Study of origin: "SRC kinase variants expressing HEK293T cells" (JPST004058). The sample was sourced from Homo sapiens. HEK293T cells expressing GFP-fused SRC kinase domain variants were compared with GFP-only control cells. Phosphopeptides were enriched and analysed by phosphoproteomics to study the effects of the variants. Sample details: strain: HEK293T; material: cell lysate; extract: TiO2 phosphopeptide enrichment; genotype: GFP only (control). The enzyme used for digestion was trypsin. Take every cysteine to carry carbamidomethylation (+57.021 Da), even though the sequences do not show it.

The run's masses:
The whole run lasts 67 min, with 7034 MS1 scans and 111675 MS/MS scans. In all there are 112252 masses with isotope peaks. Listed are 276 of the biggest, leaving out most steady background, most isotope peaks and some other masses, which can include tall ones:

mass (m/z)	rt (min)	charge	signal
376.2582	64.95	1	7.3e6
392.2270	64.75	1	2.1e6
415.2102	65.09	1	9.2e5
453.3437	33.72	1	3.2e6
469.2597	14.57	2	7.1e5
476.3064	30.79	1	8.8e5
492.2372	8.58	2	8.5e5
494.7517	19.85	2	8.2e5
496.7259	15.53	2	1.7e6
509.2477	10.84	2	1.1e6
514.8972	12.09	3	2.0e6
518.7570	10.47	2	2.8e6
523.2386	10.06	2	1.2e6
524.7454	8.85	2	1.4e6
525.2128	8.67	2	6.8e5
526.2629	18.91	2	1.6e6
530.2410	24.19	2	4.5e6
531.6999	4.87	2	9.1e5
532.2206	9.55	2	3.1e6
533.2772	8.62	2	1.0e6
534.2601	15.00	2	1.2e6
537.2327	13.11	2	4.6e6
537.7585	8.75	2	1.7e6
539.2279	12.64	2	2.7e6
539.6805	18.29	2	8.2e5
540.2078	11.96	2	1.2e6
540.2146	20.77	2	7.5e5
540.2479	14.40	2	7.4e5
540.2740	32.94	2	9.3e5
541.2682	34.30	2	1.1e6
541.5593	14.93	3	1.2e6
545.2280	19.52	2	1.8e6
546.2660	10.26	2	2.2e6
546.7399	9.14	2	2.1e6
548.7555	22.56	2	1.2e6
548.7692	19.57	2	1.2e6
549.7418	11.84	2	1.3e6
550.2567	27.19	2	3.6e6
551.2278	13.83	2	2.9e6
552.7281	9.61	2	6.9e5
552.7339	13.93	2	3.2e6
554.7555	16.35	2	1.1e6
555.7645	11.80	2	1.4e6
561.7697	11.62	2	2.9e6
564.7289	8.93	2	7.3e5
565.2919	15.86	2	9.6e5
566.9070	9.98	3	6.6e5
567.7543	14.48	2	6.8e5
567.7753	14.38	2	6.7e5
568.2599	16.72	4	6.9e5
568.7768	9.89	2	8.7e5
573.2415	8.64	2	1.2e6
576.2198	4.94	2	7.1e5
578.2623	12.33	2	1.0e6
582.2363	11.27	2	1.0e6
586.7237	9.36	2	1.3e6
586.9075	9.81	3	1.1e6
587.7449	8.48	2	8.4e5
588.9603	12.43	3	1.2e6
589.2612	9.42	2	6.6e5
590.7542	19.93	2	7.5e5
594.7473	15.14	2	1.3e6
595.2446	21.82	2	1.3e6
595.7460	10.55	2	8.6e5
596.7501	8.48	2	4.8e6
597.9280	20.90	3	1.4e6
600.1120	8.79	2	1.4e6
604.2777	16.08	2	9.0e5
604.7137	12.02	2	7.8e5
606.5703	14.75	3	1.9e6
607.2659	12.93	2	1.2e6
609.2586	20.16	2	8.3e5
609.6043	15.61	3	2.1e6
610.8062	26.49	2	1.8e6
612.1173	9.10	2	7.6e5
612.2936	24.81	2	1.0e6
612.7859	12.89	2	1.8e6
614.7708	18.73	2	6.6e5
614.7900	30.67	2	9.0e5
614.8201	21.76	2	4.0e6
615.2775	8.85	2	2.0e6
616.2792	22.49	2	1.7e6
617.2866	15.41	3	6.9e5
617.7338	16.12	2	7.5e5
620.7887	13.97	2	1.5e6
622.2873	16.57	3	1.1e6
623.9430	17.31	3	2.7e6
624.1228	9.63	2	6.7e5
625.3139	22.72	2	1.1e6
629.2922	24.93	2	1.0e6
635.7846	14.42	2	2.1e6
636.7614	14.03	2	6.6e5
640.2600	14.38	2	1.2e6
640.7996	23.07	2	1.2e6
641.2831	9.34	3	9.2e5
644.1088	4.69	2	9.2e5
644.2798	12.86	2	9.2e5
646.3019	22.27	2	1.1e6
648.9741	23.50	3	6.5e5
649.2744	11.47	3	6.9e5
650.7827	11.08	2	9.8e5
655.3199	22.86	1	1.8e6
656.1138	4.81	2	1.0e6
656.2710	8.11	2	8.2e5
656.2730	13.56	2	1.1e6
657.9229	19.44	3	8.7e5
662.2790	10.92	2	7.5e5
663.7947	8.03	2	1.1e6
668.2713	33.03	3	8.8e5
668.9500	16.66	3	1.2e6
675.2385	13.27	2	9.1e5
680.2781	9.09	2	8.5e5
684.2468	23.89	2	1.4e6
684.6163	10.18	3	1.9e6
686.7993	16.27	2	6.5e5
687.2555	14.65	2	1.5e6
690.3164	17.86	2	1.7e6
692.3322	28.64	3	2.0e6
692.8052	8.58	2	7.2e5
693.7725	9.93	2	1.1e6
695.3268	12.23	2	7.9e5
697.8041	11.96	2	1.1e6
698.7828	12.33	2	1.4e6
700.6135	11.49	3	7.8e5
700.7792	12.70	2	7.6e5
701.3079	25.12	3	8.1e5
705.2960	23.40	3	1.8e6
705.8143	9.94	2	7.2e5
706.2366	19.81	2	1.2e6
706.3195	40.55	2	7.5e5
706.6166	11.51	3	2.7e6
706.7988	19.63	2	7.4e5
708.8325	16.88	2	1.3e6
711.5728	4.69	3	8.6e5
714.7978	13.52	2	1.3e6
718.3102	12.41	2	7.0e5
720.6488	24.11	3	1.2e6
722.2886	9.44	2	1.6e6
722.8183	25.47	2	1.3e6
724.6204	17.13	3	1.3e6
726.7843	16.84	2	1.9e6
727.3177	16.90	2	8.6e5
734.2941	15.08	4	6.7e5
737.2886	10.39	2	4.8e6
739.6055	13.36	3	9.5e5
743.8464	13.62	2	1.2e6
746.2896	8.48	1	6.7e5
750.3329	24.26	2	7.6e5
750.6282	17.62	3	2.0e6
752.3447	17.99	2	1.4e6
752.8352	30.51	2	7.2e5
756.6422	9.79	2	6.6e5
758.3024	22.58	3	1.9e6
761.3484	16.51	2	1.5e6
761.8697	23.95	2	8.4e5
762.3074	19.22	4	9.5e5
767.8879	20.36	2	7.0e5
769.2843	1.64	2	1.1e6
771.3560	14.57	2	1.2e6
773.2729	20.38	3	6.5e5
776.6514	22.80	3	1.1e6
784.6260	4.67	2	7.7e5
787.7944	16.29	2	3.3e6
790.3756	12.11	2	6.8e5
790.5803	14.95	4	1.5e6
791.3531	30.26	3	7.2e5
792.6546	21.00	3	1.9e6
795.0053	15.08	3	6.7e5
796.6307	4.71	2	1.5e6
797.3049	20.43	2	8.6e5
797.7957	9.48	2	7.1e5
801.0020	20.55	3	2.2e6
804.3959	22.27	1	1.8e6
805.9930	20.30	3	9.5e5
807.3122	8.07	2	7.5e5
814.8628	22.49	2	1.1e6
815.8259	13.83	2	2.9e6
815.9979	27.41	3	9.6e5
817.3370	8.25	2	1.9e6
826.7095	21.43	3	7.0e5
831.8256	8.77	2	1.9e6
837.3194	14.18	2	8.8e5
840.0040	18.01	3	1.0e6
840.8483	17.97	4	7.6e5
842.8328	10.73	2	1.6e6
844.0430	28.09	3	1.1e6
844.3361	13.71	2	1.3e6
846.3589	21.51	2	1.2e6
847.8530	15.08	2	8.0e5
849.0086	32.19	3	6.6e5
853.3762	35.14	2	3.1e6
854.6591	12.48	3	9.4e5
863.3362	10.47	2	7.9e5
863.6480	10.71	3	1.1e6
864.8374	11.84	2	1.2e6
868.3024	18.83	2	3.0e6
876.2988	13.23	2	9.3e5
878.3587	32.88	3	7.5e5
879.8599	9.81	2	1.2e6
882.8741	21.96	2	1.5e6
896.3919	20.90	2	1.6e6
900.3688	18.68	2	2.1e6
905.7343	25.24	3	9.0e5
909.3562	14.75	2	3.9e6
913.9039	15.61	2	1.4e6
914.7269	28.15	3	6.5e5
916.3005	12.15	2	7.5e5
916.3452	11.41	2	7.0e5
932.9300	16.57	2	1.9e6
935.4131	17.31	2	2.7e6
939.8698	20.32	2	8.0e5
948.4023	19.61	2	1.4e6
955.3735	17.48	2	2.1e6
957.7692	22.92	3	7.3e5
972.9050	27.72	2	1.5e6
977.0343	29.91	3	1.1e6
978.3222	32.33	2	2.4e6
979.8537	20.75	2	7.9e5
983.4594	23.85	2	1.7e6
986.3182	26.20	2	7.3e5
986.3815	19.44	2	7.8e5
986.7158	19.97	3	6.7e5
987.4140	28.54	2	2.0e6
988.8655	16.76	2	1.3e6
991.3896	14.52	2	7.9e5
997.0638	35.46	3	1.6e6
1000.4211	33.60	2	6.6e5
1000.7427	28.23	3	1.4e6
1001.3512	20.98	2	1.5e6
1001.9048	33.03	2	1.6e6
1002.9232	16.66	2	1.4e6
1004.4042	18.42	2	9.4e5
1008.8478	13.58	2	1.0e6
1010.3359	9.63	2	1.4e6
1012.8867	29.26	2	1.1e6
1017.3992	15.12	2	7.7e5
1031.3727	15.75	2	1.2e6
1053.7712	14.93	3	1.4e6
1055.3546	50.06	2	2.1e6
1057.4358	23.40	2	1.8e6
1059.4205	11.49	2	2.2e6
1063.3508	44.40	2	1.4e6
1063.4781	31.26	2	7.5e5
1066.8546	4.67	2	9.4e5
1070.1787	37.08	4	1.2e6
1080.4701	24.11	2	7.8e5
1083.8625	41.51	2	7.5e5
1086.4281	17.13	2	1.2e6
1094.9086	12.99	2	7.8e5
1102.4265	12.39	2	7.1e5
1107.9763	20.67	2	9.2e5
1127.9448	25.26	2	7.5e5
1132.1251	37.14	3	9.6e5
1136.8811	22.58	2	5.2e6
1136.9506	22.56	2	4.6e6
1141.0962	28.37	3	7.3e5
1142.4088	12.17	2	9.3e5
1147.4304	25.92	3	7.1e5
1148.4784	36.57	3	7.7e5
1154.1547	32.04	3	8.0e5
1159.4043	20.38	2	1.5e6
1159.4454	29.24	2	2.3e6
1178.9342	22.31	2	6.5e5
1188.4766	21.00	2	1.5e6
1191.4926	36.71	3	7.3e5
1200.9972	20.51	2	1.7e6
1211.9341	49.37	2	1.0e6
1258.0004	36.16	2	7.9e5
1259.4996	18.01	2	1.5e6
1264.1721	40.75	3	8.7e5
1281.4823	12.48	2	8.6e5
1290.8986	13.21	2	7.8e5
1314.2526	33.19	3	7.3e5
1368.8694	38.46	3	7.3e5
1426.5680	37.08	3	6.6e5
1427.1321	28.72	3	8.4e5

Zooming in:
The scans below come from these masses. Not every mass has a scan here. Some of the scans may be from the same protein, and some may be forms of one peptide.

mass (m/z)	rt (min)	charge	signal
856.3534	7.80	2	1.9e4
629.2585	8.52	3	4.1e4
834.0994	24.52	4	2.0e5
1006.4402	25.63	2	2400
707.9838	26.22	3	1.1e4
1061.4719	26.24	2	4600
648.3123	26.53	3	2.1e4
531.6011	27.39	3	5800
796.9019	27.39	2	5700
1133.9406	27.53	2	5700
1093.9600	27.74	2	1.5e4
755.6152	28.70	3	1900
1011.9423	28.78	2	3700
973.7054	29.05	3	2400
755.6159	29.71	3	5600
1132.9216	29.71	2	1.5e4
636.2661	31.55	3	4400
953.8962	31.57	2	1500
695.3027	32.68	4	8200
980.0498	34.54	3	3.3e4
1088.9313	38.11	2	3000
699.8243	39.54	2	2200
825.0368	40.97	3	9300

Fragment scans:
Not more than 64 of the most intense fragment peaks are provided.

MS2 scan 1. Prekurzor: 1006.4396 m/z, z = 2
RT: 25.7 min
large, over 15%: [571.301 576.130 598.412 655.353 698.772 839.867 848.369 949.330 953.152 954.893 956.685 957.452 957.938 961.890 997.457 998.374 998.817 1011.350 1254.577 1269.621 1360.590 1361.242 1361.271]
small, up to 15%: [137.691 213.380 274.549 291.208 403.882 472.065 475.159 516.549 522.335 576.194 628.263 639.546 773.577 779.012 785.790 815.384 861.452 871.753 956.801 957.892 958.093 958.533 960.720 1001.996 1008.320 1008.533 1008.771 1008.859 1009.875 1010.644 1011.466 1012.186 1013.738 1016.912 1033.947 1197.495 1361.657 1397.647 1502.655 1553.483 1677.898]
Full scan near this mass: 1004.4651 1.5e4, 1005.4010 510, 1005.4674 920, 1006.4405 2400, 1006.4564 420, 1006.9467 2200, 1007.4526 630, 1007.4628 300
Matches: {"KVEVDGSLS[Phospho]DSHVS[Phospho]PPAK": 0.30, "KVEVDGS[Phospho]LSDSHVS[Phospho]PPAK": 0.10, "KVEVDGSLSDS[Phospho]HVS[Phospho]PPAK": 0.10, "ASSEEDDHNRVLS[Phospho]KGMR picked at isotope +1": 0.10}
Protein: ATPase family AAA domain-containing protein 2B (ATAD2B, Q9ULI0), if the peptide is right
Peak assignments for the leading candidate: 815.38 is y7 | 571.30 is b5 | 1197.50 is b11 | 1502.66 is b14-98 | 957.45 is p-98^2

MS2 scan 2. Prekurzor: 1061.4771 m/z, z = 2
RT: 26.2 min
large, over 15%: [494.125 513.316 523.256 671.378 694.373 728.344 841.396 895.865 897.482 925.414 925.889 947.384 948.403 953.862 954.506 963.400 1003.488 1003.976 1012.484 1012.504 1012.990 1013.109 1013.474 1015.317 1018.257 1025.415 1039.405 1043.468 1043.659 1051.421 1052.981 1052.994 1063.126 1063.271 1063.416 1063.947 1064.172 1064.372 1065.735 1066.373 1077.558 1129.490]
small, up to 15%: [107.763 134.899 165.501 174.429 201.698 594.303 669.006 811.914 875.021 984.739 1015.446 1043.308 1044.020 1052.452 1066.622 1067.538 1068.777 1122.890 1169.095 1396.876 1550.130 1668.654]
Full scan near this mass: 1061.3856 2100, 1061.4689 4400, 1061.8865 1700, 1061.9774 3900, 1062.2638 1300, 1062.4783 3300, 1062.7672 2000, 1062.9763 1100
Matches: {"ASAGHVAVS[Phospho]SPT[Phospho]PETGPLQR": 0.40, "ASAGHVAVSS[Phospho]PT[Phospho]PETGPLQR": 0.30, "ASAGHVAVS[Phospho]S[Phospho]PTPETGPLQR": 0.20}
Protein: Condensin-2 complex subunit D3 (NCAPD3, P42695)
Peak assignments for the leading candidate: 513.32 is y4 | 671.38 is y6 | 897.48 is y8 | 523.26 is b6 | 594.30 is b7 | 947.38 is b10 | 1077.56 is y10-98 | 925.41 is b19-98^2 | 1012.48 is p-98^2 | 1052.45 is p-18^2

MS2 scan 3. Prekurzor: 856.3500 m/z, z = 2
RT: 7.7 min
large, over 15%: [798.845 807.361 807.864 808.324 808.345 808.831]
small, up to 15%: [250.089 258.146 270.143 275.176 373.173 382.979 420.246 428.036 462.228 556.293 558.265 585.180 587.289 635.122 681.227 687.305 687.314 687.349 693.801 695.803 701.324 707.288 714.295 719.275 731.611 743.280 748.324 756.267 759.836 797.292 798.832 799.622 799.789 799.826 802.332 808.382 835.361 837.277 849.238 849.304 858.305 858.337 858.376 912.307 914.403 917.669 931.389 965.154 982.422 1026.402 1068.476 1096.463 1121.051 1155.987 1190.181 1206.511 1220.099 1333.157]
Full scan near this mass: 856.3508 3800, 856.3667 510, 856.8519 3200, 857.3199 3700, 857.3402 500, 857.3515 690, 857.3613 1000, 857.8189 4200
Matches: {"DTQRGEPEGGS[Phospho]QDQK": 0.98}
Protein: Mediator of DNA damage checkpoint protein 1 (MDC1, Q14676)
Peak assignments: 275.18 is y2 | 748.32 is y13^2 | 798.83 is y14^2 | 558.27 is b5 | 687.31 is b6 | 719.28 is b13^2 | 258.15 is y2-17 | 373.17 is y3-17 | 587.29 is y5-98 | 701.32 is y7-98 | 1096.46 is b11-98 | 807.36 is p-98^2 | 807.86 is p-98^2+i

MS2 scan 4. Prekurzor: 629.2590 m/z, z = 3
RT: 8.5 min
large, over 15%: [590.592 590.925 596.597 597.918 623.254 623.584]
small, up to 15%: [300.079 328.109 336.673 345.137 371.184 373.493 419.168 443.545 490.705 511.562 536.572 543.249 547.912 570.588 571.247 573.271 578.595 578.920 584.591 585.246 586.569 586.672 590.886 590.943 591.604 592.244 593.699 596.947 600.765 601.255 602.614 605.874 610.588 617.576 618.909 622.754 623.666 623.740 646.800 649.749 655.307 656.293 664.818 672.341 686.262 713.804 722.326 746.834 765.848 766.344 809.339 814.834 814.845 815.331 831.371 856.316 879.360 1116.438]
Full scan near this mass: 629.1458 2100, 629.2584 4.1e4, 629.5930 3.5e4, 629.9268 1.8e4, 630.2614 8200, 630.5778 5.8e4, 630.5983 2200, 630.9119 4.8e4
Matches: {"QESDKN[Deamidated]GESAS[Phospho]PERDR": 0.40}
Protein: Mediator of DNA damage checkpoint protein 1 (MDC1, Q14676), if the peptide is right
Peak assignments: 672.34 is y5 | 336.67 is y5^2 | 592.24 is y10^2 | 649.75 is y11^2 | 713.80 is y12^2 | 814.83 is y14^2 | 879.36 is y15^2 | 586.57 is y15^3 | 345.14 is b3 | 856.32 is b15^2 | 655.31 is y5-17 | 371.18 is y6-98^2 | 490.71 is y8-17^2 | 543.25 is y10-98^2 | 600.77 is y11-98^2 | 664.82 is y12-98^2 | 722.33 is y13-98^2 | 765.85 is y14-98^2 | 328.11 is b3-17 | 571.25 is b5-17 | 686.26 is b6-17 | 1116.44 is b11-98 | 596.60 is p-98^3 | 623.25 is p-18^3 | 623.58 is p-17^3 | 815.33 is y14^2+i

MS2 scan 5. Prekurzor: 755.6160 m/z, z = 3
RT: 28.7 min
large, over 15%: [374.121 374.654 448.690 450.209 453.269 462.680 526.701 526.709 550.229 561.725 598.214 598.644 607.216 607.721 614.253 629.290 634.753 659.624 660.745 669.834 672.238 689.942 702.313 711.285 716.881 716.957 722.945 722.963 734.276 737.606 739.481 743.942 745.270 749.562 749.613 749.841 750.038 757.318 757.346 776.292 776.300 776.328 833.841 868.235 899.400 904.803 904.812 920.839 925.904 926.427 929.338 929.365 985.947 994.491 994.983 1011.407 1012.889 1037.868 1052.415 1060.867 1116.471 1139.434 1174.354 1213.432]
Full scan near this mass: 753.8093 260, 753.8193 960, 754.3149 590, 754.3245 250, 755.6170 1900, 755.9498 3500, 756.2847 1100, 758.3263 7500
Matches: {"TNREDCFESES[Phospho]EDEFYK": 0.45, "TNREDCFESESEDEFY[Phospho]K": 0.40}
Protein: G-protein coupled receptor-associated sorting protein 2 (GPRASP2, Q96D09)
Peak assignments for the leading candidate: 1213.43 is y9 | 607.22 is y9^2 | 745.27 is y11^2 | 776.30 is b6 | 1052.42 is b8 | 526.71 is b8^2 | 1139.43 is b9 | 634.75 is b10^2 | 904.80 is b14^2 | 598.21 is y9-18^2 | 929.34 is b15-98^2 | 722.96 is p-98^3 | 749.61 is p-18^3 | 374.12 is internal EDE

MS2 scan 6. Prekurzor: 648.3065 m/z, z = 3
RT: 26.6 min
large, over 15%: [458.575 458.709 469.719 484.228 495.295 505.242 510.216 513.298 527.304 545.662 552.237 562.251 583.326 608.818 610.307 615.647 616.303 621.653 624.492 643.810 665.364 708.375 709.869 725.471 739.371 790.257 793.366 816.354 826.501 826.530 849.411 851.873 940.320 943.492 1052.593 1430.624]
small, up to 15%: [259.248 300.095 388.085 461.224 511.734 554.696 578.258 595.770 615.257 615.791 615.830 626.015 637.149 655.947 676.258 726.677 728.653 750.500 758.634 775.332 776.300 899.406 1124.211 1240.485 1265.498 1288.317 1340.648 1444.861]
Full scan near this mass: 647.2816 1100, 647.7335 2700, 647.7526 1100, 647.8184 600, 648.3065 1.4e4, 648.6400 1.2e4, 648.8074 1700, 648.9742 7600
Matches: {"NRSS[Phospho]GKT[Phospho]PETLVPTAPK": 0.55, "NRS[Phospho]SGKT[Phospho]PETLVPTAPK": 0.35}
Protein: Mediator of DNA damage checkpoint protein 1 (MDC1, Q14676)
Peak assignments for the leading candidate: 513.30 is y5 | 826.50 is y8 | 1052.59 is y10 | 709.87 is y13^2 | 793.37 is y14^2 | 1430.62 is b12 | 495.30 is y5-18 | 484.23 is b5-98 | 510.22 is b9-98^2 | 615.65 is p-98^3

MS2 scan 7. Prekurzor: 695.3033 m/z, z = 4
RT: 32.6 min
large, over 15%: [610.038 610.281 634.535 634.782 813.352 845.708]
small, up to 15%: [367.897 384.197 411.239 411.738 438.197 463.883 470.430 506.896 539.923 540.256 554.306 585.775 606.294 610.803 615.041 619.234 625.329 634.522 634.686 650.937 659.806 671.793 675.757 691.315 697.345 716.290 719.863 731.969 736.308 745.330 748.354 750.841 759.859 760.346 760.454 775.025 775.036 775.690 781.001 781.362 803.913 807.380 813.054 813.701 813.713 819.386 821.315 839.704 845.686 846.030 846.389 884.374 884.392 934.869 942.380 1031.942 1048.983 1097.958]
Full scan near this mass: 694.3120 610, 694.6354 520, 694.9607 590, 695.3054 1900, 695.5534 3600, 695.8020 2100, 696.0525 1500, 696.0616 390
Matches: {"DQPPFGDSDDSVEADKSS[Phospho]PGIHLER": 0.55, "DQPPFGDSDDSVEADKS[Phospho]SPGIHLER": 0.20, "DQPPFGDSDDS[Phospho]VEADKSSPGIHLER": 0.05}
Protein: Mediator of DNA damage checkpoint protein 1 (MDC1, Q14676)
Peak assignments for the leading candidate: 554.31 is y4 | 411.24 is y7^2 | 659.81 is y11^2 | 463.88 is y12^3 | 759.86 is y13^2 | 506.90 is y13^3 | 539.92 is y14^3 | 731.97 is y20^3 | 781.00 is y21^3 | 813.35 is y22^3 | 845.71 is y23^3 | 438.20 is b4 | 750.84 is y13-18^2 | 803.91 is y15-98^2 | 619.23 is internal PFGDSD | 540.26 is y14^3+i

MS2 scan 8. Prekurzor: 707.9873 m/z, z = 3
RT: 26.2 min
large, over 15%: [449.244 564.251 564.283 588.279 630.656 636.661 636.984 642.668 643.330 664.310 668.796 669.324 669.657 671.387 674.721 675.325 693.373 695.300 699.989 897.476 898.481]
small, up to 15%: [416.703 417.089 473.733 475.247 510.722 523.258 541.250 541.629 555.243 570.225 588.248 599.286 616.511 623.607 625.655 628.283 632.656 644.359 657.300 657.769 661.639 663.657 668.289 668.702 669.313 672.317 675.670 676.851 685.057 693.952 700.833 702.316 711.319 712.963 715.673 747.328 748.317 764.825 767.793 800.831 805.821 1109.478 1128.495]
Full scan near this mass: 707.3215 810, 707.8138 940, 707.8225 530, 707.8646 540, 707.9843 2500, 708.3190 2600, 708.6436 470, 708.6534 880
Matches: {"ASAGHVAVSS[Phospho]PT[Phospho]PETGPLQR": 0.40, "ASAGHVAVS[Phospho]S[Phospho]PTPETGPLQR": 0.30, "ASAGHVAVS[Phospho]SPT[Phospho]PETGPLQR": 0.20}
Protein: Condensin-2 complex subunit D3 (NCAPD3, P42695)
Peak assignments for the leading candidate: 671.39 is y6 | 897.48 is y8 | 449.24 is y8^2 | 588.28 is y10^2 | 764.83 is y13^2 | 523.26 is b6 | 693.37 is b8 | 473.73 is b11-98^2 | 564.25 is b12-98^2 | 767.79 is b15-18^2 | 675.33 is p-98^3 | 702.32 is p-17^3 | 898.48 is y8+i

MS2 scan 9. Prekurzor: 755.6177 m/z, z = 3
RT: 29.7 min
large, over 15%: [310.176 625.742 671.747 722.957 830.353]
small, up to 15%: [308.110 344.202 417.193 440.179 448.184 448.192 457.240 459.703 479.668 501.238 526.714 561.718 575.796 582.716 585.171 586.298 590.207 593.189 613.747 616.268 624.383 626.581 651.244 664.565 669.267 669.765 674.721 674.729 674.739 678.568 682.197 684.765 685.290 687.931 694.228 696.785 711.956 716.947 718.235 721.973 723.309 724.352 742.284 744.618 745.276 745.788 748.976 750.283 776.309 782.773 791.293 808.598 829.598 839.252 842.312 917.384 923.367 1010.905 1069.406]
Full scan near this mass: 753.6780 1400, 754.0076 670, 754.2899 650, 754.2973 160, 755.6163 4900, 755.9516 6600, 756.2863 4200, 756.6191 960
Matches: {"TNREDCFES[Phospho]ESEDEFYK": 0.99}
Protein: G-protein coupled receptor-associated sorting protein 2 (GPRASP2, Q96D09)
Peak assignments: 310.18 is y2 | 457.24 is y3 | 586.30 is y4 | 830.35 is y6 | 917.38 is y7 | 671.75 is y10^2 | 745.28 is y11^2 | 501.24 is b4 | 616.27 is b5 | 776.31 is b6 | 923.37 is b7 | 526.71 is b8^2 | 674.73 is b10^2 | 718.24 is b11^2 | 782.77 is b12^2 | 625.74 is b10-98^2 | 669.27 is b11-98^2 | 791.29 is b13-98^2 | 344.20 is a3 | 722.96 is p-98^3 | 440.18 is internal EFY | 669.77 is b11-98^2+i

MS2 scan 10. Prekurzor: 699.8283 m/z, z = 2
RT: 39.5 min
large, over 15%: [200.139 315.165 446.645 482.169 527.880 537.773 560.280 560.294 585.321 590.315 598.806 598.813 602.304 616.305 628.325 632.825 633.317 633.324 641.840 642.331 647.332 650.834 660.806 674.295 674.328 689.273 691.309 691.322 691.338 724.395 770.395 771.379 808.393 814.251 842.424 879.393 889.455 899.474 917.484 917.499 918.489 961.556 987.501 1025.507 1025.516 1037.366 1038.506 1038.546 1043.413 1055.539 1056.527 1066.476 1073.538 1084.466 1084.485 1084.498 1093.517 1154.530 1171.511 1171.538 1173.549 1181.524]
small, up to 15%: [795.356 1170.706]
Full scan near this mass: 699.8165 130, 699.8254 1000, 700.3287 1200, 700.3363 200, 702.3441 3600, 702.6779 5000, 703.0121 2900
Matches: {"NLSS[Phospho]PFIFHEK": 0.99}
Protein: Cationic amino acid transporter 2 (SLC7A2, P52569)
Peak assignments: 560.28 is y4 | 917.48 is y7 | 1084.49 is y8 | 1171.51 is y9 | 315.17 is b3 | 482.17 is b4 | 899.47 is y7-18 | 1066.48 is y8-18 | 1073.54 is y9-98 | 1025.52 is b9-98 | 200.14 is a2 | 650.83 is p-98^2 | 691.31 is p-17^2 | 771.38 is internal PFIFHE

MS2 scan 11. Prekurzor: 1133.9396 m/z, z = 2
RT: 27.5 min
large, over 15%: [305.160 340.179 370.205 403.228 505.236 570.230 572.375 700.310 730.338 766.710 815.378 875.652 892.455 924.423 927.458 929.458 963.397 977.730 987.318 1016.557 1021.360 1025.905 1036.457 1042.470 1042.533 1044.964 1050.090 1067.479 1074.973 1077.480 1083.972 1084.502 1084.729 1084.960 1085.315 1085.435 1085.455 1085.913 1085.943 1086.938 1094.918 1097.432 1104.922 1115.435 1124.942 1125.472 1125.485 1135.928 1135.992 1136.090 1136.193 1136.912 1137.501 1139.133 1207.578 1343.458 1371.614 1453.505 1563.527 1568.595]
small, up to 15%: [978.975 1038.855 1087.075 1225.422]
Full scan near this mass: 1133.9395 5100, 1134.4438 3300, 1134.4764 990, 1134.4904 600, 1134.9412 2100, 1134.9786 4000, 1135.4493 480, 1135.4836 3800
Matches: {"SEPSGEINIDS[Phospho]SGET[Phospho]VGSGER": 0.40, "SEPSGEINIDSS[Phospho]GET[Phospho]VGSGER": 0.25, "SEPSGEINIDS[Phospho]S[Phospho]GETVGSGER": 0.25}
Protein: Condensin-2 complex subunit D3 (NCAPD3, P42695)
Peak assignments for the leading candidate: 505.24 is y5 | 1225.42 is y11 | 1453.51 is y13 | 1025.91 is y19^2 | 700.31 is b7 | 927.46 is b9 | 1042.47 is b10 | 1084.96 is p-98^2 | 1124.94 is p-18^2 | 1085.46 is p-98^2+i

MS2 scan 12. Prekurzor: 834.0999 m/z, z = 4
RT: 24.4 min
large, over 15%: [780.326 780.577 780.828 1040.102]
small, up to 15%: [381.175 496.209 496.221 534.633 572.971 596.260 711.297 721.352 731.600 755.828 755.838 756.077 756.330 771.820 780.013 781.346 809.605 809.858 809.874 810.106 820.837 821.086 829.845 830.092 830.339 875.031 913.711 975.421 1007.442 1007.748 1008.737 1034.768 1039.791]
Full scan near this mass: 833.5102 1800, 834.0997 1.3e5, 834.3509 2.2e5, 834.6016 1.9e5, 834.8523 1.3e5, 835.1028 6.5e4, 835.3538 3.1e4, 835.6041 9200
Matches: {"SQPPGEDS[Phospho]DTDVDDDS[Phospho]RPPGRPAEVHLER": 0.25, "S[Phospho]QPPGEDSDTDVDDDS[Phospho]RPPGRPAEVHLER": 0.10, "SQPPGEDSDT[Phospho]DVDDDS[Phospho]RPPGRPAEVHLER": 0.10, "SQPPGEDS[Phospho]DT[Phospho]DVDDDSRPPGRPAEVHLER": 0.05}
Protein: Mediator of DNA damage checkpoint protein 1 (MDC1, Q14676), if the peptide is right
Peak assignments for the leading candidate: 875.03 is y22^3 | 1007.75 is y26^3 | 1040.10 is y27^3 | 596.26 is b6 | 711.30 is b7 | 780.33 is b8-98 | 809.61 is p-98^4 | 829.85 is p-17^4 | 381.18 is internal PPGE | 809.86 is p-98^4+i | 810.11 is p-98^4+2i

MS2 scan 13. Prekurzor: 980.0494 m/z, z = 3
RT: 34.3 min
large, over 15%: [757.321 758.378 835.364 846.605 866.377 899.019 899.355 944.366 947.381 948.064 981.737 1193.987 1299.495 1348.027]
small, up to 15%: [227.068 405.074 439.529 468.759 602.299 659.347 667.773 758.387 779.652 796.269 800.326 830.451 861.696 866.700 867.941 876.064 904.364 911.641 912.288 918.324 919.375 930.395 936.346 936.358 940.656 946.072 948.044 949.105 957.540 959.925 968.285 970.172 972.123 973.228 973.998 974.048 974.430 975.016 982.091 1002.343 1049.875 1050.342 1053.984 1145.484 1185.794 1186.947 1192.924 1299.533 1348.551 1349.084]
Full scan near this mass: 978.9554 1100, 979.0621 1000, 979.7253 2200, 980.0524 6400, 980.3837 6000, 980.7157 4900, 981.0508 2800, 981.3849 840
Matches: {"DQPPFGDS[Phospho]DDS[Phospho]VEADKSS[Phospho]PGIHLER": 0.15, "DQPPFGDS[Phospho]DDS[Phospho]VEADKS[Phospho]SPGIHLER": 0.10, "DQPPFGDS[Phospho]DDSVEADKS[Phospho]S[Phospho]PGIHLER": 0.05, "DQPPFGDSDDS[Phospho]VEADKS[Phospho]S[Phospho]PGIHLER": 0.05}
Protein: Mediator of DNA damage checkpoint protein 1 (MDC1, Q14676), if the peptide is right
Peak assignments for the leading candidate: 602.30 is y10^2 | 1299.50 is y22^2 | 1348.03 is y23^2 | 899.02 is y23^3 | 757.32 is b7 | 1192.92 is b21^2 | 227.07 is b2-17 | 1050.34 is b18-18^2 | 947.38 is p-98^3 | 974.05 is p-18^3 | 899.36 is y23^3+i

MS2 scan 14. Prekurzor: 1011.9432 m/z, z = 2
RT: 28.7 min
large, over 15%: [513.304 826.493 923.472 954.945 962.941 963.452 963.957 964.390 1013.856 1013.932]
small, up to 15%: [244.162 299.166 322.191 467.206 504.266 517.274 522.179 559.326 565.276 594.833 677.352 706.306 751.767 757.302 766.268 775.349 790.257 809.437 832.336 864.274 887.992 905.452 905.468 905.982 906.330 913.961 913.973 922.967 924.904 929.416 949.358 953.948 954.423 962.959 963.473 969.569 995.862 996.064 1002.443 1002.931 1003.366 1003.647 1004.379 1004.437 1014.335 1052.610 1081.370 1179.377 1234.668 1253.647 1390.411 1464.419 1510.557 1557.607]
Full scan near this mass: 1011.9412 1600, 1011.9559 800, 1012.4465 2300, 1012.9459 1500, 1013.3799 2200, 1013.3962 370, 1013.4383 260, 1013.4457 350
Matches: none found

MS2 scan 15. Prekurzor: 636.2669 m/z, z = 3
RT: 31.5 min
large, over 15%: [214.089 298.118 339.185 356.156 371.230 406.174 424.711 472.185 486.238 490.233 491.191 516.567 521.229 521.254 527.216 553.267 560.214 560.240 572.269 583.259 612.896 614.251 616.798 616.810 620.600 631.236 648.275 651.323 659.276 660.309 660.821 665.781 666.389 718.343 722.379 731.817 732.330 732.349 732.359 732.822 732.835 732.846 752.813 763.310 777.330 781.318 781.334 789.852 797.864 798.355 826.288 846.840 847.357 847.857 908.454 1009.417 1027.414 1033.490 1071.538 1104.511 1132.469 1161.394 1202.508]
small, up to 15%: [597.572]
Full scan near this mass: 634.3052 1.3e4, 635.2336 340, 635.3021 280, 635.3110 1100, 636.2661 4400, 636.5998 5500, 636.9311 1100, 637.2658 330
Matches: {"DVMGSSAGAGS[Phospho]GEFHVYR": 0.90}
Protein: PRKR-interacting protein 1 (PRKRIP1, Q9H875)
Peak assignments: 1202.51 is y10 | 665.78 is y12^2 | 752.81 is y14^2 | 781.32 is y15^2 | 846.84 is y16^2 | 648.28 is b7 | 1033.49 is y9-98 | 1104.51 is y10-98 | 616.80 is y12-98^2 | 660.31 is y13-98^2 | 732.33 is y15-98^2 | 797.86 is y16-98^2 | 472.19 is b5-18

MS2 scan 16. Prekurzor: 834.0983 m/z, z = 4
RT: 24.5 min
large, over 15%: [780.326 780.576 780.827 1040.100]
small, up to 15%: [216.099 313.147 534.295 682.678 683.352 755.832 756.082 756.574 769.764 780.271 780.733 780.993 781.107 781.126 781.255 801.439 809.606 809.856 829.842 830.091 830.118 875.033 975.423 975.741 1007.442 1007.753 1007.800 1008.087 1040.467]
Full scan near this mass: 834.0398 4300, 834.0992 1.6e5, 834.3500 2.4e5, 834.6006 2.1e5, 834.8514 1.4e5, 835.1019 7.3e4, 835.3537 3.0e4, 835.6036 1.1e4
Matches: {"SQPPGEDS[Phospho]DTDVDDDS[Phospho]RPPGRPAEVHLER": 0.20, "S[Phospho]QPPGEDSDTDVDDDS[Phospho]RPPGRPAEVHLER": 0.10, "SQPPGEDSDT[Phospho]DVDDDS[Phospho]RPPGRPAEVHLER": 0.05}
Protein: Mediator of DNA damage checkpoint protein 1 (MDC1, Q14676), if the peptide is right
Peak assignments for the leading candidate: 875.03 is y22^3 | 1007.75 is y26^3 | 1040.10 is y27^3 | 216.10 is b2 | 313.15 is b3 | 780.33 is b8-98 | 809.61 is p-98^4 | 829.84 is p-17^4 | 809.86 is p-98^4+i | 830.09 is p-17^4+i | 1008.09 is y26^3+i

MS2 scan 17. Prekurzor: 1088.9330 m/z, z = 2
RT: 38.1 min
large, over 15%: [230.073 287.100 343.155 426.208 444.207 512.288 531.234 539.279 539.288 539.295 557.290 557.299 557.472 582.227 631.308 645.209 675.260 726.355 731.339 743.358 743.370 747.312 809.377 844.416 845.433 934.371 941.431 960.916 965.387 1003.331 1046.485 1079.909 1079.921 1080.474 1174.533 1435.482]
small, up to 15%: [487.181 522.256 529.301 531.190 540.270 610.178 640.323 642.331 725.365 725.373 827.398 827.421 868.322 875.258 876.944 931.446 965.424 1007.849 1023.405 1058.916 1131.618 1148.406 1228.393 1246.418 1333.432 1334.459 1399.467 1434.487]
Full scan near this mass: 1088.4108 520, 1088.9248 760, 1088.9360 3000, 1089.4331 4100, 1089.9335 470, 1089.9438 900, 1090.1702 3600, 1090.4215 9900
Matches: {"DNLTLWTSDQQDDDGGEGN[Ammonia-loss]N": 0.35, "DNLTLWTSDQQDDDGGEGNN[Ammonia-loss]": 0.35}
Protein: 14-3-3 protein gamma (YWHAG, P61981), if the peptide is right
Peak assignments for the leading candidate: 287.10 is y3 | 645.21 is y7 | 875.26 is y9 | 1003.33 is y10 | 1246.42 is y12 | 1333.43 is y13 | 1434.49 is y14 | 230.07 is b2 | 343.16 is b3 | 444.21 is b4 | 557.29 is b5 | 743.37 is b6 | 844.42 is b7 | 931.45 is b8 | 1046.49 is b9 | 1174.53 is b10 | 1228.39 is y12-18 | 539.28 is b5-18 | 540.27 is b5-17 | 725.37 is b6-18 | 726.36 is b6-17 | 827.40 is b7-17 | 1079.92 is p-18^2

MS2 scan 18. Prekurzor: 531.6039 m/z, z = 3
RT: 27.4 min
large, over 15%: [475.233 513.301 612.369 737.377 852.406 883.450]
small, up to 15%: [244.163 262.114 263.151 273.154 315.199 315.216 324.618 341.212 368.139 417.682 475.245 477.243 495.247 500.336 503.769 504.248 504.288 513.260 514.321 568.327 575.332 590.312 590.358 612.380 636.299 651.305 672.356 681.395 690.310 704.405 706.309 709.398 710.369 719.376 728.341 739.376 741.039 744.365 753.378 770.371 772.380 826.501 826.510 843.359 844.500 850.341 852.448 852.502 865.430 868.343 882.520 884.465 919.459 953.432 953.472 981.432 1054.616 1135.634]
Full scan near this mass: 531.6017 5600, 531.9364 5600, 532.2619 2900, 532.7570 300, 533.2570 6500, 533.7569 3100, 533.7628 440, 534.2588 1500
Matches: {"SSGKT[Phospho]PETLVPTAPK": 0.85, "SS[Phospho]GKTPETLVPTAPK": 0.10}
Protein: Mediator of DNA damage checkpoint protein 1 (MDC1, Q14676)
Peak assignments for the leading candidate: 244.16 is y2 | 315.20 is y3 | 513.30 is y5 | 612.37 is y6 | 826.50 is y8 | 753.38 is y14^2 | 868.34 is b8 | 981.43 is b9 | 1135.63 is y11-98 | 568.33 is y11-98^2 | 672.36 is y12-18^2 | 704.41 is y14-98^2 | 744.37 is y14-18^2 | 770.37 is b8-98 | 850.34 is b8-18 | 883.45 is b9-98 | 953.43 is a9 | 273.15 is internal SGK

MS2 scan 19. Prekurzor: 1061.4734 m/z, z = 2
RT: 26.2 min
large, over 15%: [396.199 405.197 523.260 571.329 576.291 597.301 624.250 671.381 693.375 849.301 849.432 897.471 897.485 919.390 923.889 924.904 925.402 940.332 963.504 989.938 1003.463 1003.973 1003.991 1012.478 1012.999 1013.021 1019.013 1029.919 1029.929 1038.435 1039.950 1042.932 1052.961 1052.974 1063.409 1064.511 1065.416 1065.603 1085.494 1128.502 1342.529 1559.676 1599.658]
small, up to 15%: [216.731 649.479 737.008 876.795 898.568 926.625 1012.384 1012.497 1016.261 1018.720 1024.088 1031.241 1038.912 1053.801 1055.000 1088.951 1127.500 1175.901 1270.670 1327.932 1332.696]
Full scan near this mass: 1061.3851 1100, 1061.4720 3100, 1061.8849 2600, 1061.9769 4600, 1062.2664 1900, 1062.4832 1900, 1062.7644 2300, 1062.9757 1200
Matches: {"ASAGHVAVS[Phospho]SPT[Phospho]PETGPLQR": 0.40, "ASAGHVAVSS[Phospho]PT[Phospho]PETGPLQR": 0.35, "ASAGHVAVS[Phospho]S[Phospho]PTPETGPLQR": 0.15}
Protein: Condensin-2 complex subunit D3 (NCAPD3, P42695)
Peak assignments for the leading candidate: 671.38 is y6 | 897.49 is y8 | 1599.66 is y14 | 523.26 is b6 | 693.38 is b8 | 576.29 is b7-18 | 849.43 is b10-98 | 1127.50 is b12-98 | 1012.48 is p-98^2 | 1052.96 is p-17^2 | 1128.50 is b12-98+i

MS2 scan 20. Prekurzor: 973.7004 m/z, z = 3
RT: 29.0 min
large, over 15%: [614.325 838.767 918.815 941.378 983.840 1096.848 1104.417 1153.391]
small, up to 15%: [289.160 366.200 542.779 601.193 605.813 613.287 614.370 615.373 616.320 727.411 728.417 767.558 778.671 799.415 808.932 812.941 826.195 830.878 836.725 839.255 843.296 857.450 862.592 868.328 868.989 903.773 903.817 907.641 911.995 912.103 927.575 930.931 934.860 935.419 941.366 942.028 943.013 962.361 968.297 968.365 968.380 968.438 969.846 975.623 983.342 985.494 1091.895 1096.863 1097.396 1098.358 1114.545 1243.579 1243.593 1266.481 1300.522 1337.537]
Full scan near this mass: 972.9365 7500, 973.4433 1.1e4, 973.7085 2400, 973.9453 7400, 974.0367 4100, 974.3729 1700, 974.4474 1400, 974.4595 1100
Matches: {"S[Phospho]QTTTERDS[Phospho]DT[Phospho]DVEEEELPVENR": 0.10, "S[Phospho]QTT[Phospho]TERDS[Phospho]DTDVEEEELPVENR": 0.10, "S[Phospho]QTTT[Phospho]ERDS[Phospho]DTDVEEEELPVENR": 0.10, "S[Phospho]QT[Phospho]TTERDS[Phospho]DTDVEEEELPVENR": 0.10}
Protein: Mediator of DNA damage checkpoint protein 1 (MDC1, Q14676), if the peptide is right
Peak assignments for the leading candidate: 289.16 is y2 | 614.33 is y5 | 727.41 is y6 | 985.49 is y8 | 1114.55 is y9 | 1243.58 is y10 | 838.77 is b13^2 | 1096.85 is b17^2 | 1153.39 is b18^2 | 613.29 is y10-18^2 | 918.82 is b15-98^2 | 983.34 is b16-98^2 | 1104.42 is b18-98^2 | 983.84 is b16-98^2+i

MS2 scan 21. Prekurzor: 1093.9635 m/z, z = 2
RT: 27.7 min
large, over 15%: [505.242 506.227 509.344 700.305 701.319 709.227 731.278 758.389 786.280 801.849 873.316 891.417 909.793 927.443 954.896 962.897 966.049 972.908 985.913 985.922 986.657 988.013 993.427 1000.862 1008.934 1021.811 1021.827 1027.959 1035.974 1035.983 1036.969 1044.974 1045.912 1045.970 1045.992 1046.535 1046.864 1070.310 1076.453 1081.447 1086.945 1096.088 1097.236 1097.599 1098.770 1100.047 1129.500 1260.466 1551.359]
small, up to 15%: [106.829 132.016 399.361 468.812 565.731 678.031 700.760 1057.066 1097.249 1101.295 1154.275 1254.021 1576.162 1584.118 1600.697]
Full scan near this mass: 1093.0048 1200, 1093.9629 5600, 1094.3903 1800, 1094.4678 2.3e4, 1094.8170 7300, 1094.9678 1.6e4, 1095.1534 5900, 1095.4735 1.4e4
Matches: {"SEPSGEINIDS[Phospho]SGETVGSGER": 0.60, "SEPSGEINIDSS[Phospho]GETVGSGER": 0.25}
Protein: Condensin-2 complex subunit D3 (NCAPD3, P42695)
Peak assignments for the leading candidate: 505.24 is y5 | 891.42 is y9 | 1260.47 is y12 | 1600.70 is y15 | 985.92 is y19^2 | 700.31 is b7 | 927.44 is b9 | 1044.97 is p-98^2

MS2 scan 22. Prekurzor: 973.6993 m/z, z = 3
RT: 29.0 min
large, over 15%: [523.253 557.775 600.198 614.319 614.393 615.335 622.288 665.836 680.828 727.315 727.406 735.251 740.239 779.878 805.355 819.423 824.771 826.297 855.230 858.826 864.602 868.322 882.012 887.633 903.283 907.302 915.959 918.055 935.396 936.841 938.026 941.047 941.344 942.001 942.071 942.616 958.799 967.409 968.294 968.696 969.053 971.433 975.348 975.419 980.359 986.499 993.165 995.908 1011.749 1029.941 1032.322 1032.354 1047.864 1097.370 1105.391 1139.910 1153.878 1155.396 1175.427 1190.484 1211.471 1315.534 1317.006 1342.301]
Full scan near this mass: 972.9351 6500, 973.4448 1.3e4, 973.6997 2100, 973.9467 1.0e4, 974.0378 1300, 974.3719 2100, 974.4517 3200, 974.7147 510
Matches: {"S[Phospho]QTTTERDS[Phospho]DT[Phospho]DVEEEELPVENR": 0.25, "S[Phospho]QTTT[Phospho]ERDS[Phospho]DTDVEEEELPVENR": 0.20, "S[Phospho]QTTT[Phospho]ERDSDT[Phospho]DVEEEELPVENR": 0.05, "S[Phospho]QTT[Phospho]TERDS[Phospho]DTDVEEEELPVENR": 0.05}
Protein: Mediator of DNA damage checkpoint protein 1 (MDC1, Q14676), if the peptide is right
Peak assignments for the leading candidate: 614.32 is y5 | 727.41 is y6 | 557.78 is y9^2 | 622.29 is y10^2 | 1211.47 is y19^2 | 903.28 is b14^2 | 1032.32 is b16^2 | 740.24 is b12-98^2 | 958.80 is b15-18^2 | 1047.86 is b17-98^2 | 941.05 is p-98^3

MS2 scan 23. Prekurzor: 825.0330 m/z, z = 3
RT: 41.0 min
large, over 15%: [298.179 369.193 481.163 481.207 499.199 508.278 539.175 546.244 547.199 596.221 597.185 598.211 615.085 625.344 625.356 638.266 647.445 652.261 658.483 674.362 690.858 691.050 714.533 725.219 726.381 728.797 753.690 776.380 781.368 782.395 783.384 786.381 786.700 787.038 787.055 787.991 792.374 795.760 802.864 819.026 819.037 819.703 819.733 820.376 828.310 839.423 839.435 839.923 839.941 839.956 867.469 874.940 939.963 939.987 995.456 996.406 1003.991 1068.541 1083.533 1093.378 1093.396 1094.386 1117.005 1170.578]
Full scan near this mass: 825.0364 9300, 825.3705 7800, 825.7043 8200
Matches: {"QDGS[Phospho]QEAPEAPLSSELEPFHPK": 0.85}
Protein: Mediator of DNA damage checkpoint protein 1 (MDC1, Q14676)
Peak assignments: 625.34 is y5 | 867.47 is y7 | 1083.53 is y9 | 1170.58 is y10 | 690.86 is y12^2 | 726.38 is y13^2 | 839.42 is y15^2 | 874.94 is y16^2 | 725.22 is b6 | 1093.38 is b10 | 782.40 is y14-17^2 | 792.37 is p-98^3 | 819.04 is p-18^3 | 508.28 is internal PEAPL | 839.92 is y15^2+i

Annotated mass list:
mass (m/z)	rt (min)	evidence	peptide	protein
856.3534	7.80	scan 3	DTQRGEPEGGS[Phospho]QDQK	MDC1
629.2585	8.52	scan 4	QESDKN[Deamidated]GESAS[Phospho]PERDR (only a guess)	MDC1, if the peptide is right
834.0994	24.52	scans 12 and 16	SQPPGEDS[Phospho]DTDVDDDS[Phospho]RPPGRPAEVHLER (only a guess)	MDC1, if the peptide is right
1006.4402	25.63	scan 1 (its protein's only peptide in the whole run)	KVEVDGSLS[Phospho]DSHVS[Phospho]PPAK (only a guess)	ATAD2B, if the peptide is right (rests on one peptide)
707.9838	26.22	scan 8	ASAGHVAVSS[Phospho]PT[Phospho]PETGPLQR (site uncertain)	NCAPD3
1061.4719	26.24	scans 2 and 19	ASAGHVAVS[Phospho]SPT[Phospho]PETGPLQR (site uncertain)	NCAPD3
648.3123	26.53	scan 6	NRSS[Phospho]GKT[Phospho]PETLVPTAPK (site uncertain)	MDC1
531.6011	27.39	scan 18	SSGKT[Phospho]PETLVPTAPK (site uncertain)	MDC1
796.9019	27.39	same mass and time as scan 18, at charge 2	SSGKT[Phospho]PETLVPTAPK (site uncertain)	MDC1
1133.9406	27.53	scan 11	SEPSGEINIDS[Phospho]SGET[Phospho]VGSGER (site uncertain)	NCAPD3
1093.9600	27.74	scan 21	SEPSGEINIDS[Phospho]SGETVGSGER (site uncertain)	NCAPD3
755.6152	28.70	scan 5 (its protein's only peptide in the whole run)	TNREDCFESES[Phospho]EDEFYK (site uncertain)	GPRASP2 (rests on one peptide)
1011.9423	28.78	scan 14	unassigned	-
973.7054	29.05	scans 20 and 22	S[Phospho]QTTTERDS[Phospho]DT[Phospho]DVEEEELPVENR (only a guess)	MDC1, if the peptide is right
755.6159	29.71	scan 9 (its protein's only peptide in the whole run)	TNREDCFES[Phospho]ESEDEFYK	GPRASP2 (rests on one peptide)
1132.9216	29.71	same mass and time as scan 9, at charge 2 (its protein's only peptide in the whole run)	TNREDCFES[Phospho]ESEDEFYK	GPRASP2 (rests on one peptide)
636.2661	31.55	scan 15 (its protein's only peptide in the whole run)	DVMGSSAGAGS[Phospho]GEFHVYR	PRKRIP1 (rests on one peptide)
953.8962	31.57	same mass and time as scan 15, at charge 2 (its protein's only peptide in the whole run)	DVMGSSAGAGS[Phospho]GEFHVYR	PRKRIP1 (rests on one peptide)
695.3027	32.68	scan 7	DQPPFGDSDDSVEADKSS[Phospho]PGIHLER (site uncertain)	MDC1
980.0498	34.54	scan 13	DQPPFGDS[Phospho]DDS[Phospho]VEADKSS[Phospho]PGIHLER (only a guess)	MDC1, if the peptide is right
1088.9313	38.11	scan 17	DNLTLWTSDQQDDDGGEGN[Ammonia-loss]N (only a guess)	YWHAG, if the peptide is right
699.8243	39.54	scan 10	NLSS[Phospho]PFIFHEK	SLC7A2
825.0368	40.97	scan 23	QDGS[Phospho]QEAPEAPLSSELEPFHPK	MDC1

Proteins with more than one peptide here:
- Scans 2, 8, 11, 19 and 21: 2 peptides of Condensin-2 complex subunit D3 (NCAPD3, P42695). These scans cover residues 520-540 and 1320-1339 of its 1498 residues.
- Scans 3, 6, 7, 18 and 23: 5 peptides of Mediator of DNA damage checkpoint protein 1 (MDC1, Q14676). These scans cover residues 488-512, 945-959, 1083-1104 and 1397-1413 of its 2089 residues. Scans 4, 12, 13, 16, 20 and 22 may belong here too.